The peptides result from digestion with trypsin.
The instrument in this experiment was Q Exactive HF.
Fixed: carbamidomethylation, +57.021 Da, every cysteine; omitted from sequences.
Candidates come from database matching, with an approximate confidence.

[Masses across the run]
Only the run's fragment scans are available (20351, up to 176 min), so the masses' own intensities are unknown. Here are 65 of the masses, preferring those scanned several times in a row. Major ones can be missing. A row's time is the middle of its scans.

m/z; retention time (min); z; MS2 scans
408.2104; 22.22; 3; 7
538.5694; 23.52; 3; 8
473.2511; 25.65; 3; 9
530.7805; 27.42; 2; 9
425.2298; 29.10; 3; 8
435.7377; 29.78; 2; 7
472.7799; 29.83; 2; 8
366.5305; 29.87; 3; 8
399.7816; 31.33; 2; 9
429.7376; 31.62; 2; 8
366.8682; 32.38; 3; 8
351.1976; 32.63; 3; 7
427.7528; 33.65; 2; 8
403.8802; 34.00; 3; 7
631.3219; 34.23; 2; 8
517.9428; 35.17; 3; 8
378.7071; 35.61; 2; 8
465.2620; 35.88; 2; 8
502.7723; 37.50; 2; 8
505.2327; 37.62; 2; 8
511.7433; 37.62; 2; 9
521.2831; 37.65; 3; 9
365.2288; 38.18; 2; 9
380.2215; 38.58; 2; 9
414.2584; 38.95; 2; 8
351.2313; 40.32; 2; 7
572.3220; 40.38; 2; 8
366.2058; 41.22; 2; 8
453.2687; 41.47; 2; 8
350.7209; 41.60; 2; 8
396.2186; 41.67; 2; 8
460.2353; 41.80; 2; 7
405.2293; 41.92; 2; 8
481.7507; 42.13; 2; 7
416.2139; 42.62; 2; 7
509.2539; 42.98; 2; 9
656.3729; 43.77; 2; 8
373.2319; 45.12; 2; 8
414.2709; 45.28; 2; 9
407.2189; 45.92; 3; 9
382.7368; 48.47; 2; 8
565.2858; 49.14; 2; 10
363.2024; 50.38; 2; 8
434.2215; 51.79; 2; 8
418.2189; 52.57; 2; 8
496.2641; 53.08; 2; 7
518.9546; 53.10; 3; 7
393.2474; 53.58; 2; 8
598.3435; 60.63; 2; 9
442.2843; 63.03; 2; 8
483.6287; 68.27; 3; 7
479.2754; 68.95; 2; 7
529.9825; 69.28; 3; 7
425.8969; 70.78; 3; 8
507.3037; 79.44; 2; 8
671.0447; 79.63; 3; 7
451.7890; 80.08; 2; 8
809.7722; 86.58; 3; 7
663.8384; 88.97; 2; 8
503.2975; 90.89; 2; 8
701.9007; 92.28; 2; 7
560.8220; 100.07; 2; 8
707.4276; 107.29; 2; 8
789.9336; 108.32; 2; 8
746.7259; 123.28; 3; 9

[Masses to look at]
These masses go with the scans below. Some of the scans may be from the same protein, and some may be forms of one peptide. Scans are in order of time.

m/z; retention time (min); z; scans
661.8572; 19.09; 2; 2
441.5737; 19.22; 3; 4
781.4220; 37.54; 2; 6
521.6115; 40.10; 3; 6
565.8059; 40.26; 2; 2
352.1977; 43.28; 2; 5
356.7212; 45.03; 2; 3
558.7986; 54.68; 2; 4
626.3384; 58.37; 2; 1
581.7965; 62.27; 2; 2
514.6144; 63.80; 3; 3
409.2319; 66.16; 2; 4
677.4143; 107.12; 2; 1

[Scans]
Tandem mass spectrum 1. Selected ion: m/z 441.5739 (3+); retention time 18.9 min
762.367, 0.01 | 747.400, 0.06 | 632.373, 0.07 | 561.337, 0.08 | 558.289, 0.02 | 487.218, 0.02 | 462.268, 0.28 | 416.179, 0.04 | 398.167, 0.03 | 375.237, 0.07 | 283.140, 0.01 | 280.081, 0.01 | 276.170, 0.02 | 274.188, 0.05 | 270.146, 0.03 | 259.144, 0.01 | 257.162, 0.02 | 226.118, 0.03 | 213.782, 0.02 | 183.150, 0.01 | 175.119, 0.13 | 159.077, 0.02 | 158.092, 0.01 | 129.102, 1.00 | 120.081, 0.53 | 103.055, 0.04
Hits: {"FKGDKDAVSTVR": 0.98}
Ion assignments:
120.081 → imm F
158.092 → y1-NH3
175.119 → y1
257.162 → y2-NH3
259.144 → b2-NH3
274.188 → y2
276.170 → b2
375.237 → y3
416.179 → GDKD internal
462.268 → y4
561.337 → y5
632.373 → y6
747.400 → y7

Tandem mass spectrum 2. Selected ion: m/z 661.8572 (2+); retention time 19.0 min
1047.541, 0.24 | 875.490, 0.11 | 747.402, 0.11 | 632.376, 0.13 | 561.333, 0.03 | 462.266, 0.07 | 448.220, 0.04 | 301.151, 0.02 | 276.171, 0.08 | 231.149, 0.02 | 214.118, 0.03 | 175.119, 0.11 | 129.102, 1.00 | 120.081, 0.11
The same neutral mass as scan 1, at another charge and at about the same time. The peaks in common include that scan's b2, y1, y4, y5, y6 and y7.
Hits: {"FKGDKDAVSTVR": 0.99}
Ion assignments:
120.081 → imm F
175.119 → y1
276.171 → b2
301.151 → KGD internal
448.220 → b4
462.266 → y4
561.333 → y5
632.376 → y6
747.402 → y7
875.490 → y8
1047.541 → y10

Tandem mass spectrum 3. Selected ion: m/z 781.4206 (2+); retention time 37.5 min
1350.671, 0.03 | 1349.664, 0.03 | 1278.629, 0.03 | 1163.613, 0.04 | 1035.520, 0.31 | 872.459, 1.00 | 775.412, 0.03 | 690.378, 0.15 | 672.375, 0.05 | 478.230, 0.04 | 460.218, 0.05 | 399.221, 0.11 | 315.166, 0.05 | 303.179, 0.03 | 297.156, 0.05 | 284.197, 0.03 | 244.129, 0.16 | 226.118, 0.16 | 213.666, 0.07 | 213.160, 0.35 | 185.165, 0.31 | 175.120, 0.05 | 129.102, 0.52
Hits: {"VLADKYPSATNVQR": 0.99}
Ion assignments:
175.120 → y1
185.165 → a2
213.160 → b2
244.129 → DK internal
284.197 → b3
303.179 → y2
315.166 → ADK internal
399.221 → b4
478.230 → ADKY internal
672.375 → b6-H2O
690.378 → b6
775.412 → y7
872.459 → y8
1035.520 → y9
1163.613 → y10
1278.629 → y11
1349.664 → y12
1350.671 → y12 iso1

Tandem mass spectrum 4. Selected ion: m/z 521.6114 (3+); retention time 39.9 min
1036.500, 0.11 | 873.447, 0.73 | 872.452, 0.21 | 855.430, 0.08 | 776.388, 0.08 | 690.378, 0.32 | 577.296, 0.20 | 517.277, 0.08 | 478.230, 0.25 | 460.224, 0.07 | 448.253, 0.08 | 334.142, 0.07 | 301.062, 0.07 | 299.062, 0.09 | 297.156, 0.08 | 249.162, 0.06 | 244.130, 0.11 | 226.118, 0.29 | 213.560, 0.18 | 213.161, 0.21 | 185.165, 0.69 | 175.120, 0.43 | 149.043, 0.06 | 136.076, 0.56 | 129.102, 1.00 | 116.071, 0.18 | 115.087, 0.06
Compared with scan 3, this peptide measures about 0.99 Da heavier. Recurring here: that scan's b2, b6 and y1. Moved by the same mass: scan 3's y7 to 776.388, y8 to 873.447, y9 to 1036.500.
Hits: {"VLADKYPSATNVQ(+0.98)R": 0.60, "VLADKYPSATN(+0.98)VQR": 0.30}
Ion assignments (best match):
136.076 → imm Y
175.120 → y1
185.165 → a2
213.161 → b2
244.130 → DK internal
478.230 → ADKY internal
517.277 → y4
690.378 → b6
776.388 → y7
855.430 → y8-H2O
873.447 → y8
1036.500 → y9

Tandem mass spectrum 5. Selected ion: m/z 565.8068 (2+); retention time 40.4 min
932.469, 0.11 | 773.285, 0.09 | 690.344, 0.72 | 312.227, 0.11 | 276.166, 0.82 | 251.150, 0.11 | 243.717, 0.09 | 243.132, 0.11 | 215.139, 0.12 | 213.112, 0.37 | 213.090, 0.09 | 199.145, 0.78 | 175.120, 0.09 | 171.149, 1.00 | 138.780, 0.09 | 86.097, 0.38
Hits: {"LVVEESVAER": 0.90}
Ion assignments:
86.097 → imm L/I
175.120 → y1
312.227 → b3
690.344 → y6

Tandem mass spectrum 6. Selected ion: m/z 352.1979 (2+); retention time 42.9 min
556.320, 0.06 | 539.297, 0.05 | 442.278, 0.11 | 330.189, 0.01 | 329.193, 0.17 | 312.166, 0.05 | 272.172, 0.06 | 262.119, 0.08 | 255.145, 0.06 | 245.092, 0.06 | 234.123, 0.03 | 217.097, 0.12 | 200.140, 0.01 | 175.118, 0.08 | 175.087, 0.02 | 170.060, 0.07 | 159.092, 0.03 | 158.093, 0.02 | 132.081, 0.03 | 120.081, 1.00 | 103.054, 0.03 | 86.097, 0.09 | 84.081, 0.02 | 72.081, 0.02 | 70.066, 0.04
Hits: unknown

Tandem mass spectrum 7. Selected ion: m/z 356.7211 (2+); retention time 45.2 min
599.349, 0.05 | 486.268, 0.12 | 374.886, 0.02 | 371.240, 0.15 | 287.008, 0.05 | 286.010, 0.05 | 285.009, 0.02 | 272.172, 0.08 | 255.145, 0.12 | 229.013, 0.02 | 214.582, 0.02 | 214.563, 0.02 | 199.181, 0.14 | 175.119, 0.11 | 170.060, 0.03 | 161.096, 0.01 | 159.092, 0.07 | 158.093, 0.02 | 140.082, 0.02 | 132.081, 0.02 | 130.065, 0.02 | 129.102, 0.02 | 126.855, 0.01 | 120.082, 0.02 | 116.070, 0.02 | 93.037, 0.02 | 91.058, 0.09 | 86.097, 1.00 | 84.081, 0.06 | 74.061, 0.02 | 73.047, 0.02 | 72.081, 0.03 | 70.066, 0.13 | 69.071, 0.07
Hits: not identified

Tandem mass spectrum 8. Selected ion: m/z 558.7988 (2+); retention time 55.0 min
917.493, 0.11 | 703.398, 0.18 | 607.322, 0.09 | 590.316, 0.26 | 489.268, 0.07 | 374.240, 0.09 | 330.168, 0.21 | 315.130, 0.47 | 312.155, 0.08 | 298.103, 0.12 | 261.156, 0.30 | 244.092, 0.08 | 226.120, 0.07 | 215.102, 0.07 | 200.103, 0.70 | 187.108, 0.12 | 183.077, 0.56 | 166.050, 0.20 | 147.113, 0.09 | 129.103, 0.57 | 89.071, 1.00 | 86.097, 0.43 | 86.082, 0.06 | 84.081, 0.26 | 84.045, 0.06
Hits: {"AQDVLTDLNK": 0.99}
Ion assignments:
84.045 → imm Q-NH3
84.081 → imm K-NH3
86.097 → imm L/I
129.103 → y1-H2O
147.113 → y1
183.077 → b2-NH3
187.108 → DV-CO internal
200.103 → b2
215.102 → DV internal
244.092 → QD internal
261.156 → y2
298.103 → b3-NH3
312.155 → LTD-H2O internal
315.130 → b3
330.168 → LTD internal
374.240 → y3
489.268 → y4
590.316 → y5
703.398 → y6
917.493 → y8

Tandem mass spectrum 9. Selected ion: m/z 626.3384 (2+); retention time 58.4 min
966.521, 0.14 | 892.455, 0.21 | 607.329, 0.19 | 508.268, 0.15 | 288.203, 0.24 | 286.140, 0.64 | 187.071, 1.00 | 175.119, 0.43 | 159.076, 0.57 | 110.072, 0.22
Hits: {"ADVAAGGPDLPLR": 0.85, "DAVVVRHDLLD": 0.10}
Ion assignments (best match):
159.076 → a2
175.119 → y1
187.071 → b2
286.140 → b3
288.203 → y2

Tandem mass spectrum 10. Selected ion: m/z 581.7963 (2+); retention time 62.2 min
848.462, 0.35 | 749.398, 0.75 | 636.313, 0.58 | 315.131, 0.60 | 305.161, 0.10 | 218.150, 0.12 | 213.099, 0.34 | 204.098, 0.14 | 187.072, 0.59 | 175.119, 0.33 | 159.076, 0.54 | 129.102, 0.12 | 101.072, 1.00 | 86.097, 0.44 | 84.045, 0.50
Hits: {"DAQVIAENFR": 0.99}
Ion assignments:
84.045 → imm E-H2O
86.097 → imm L/I
101.072 → imm Q
159.076 → a2
175.119 → y1
187.072 → b2
305.161 → y2-NH3
315.131 → b3
636.313 → y5
749.398 → y6
848.462 → y7

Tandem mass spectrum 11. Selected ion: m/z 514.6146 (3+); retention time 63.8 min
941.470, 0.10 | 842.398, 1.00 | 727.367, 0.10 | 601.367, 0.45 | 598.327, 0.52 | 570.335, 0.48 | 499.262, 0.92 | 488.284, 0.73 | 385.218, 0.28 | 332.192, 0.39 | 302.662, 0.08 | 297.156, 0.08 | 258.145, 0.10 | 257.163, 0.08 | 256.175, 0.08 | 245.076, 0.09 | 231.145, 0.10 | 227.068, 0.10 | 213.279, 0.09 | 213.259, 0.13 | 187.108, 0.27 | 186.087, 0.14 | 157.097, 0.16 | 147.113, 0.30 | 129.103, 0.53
Hits: {"RVENVEDVLGVGQK": 0.99}
Ion assignments:
129.103 → y1-H2O
147.113 → y1
157.097 → GV internal
186.087 → GQ internal
227.068 → ED-H2O internal
245.076 → ED internal
256.175 → b2
258.145 → y2-NH3
332.192 → y3
385.218 → b3
488.284 → y5
499.262 → b4
570.335 → a5
598.327 → b5
601.367 → y6
727.367 → b6
842.398 → b7
941.470 → b8

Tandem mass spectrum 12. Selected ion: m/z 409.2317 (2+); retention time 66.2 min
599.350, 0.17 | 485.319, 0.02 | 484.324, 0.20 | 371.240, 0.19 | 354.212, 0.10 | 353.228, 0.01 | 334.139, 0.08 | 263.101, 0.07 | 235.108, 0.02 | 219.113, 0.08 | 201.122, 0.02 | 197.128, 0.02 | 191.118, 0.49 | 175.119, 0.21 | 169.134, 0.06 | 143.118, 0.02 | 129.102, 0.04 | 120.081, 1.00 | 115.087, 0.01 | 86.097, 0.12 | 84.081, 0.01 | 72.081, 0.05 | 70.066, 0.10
Hits: {"AFDLPVR": 0.99}
Ion assignments:
70.066 → imm P
72.081 → imm V
86.097 → imm L/I
120.081 → imm F
169.134 → PV-CO internal
175.119 → y1
191.118 → a2
197.128 → PV internal
219.113 → b2
235.108 → FD-CO internal
263.101 → FD internal
334.139 → b3
353.228 → y3-H2O
354.212 → y3-NH3
371.240 → y3
484.324 → y4
599.350 → y5

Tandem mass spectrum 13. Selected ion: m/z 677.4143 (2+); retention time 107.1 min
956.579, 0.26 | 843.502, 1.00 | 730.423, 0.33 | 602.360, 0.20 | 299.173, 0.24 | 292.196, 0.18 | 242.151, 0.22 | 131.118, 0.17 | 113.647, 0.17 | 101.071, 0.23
Hits: {"VGLQILQSLNLR": 0.90}
Ion assignments:
101.071 → imm Q
242.151 → LQ internal
299.173 → GLQ internal
602.360 → y5
730.423 → y6
843.502 → y7
956.579 → y8

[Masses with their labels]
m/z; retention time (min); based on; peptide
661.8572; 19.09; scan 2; FKGDKDAVSTVR
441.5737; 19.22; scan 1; FKGDKDAVSTVR
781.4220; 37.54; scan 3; VLADKYPSATNVQR
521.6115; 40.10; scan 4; VLADKYPSATNVQ(+0.98)R (site uncertain)
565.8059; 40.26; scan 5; LVVEESVAER
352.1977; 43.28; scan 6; unknown
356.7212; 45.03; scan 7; unknown
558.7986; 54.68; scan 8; AQDVLTDLNK
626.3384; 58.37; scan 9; ADVAAGGPDLPLR
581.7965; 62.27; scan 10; DAQVIAENFR
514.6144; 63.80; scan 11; RVENVEDVLGVGQK
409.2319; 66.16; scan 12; AFDLPVR
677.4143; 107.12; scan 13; VGLQILQSLNLR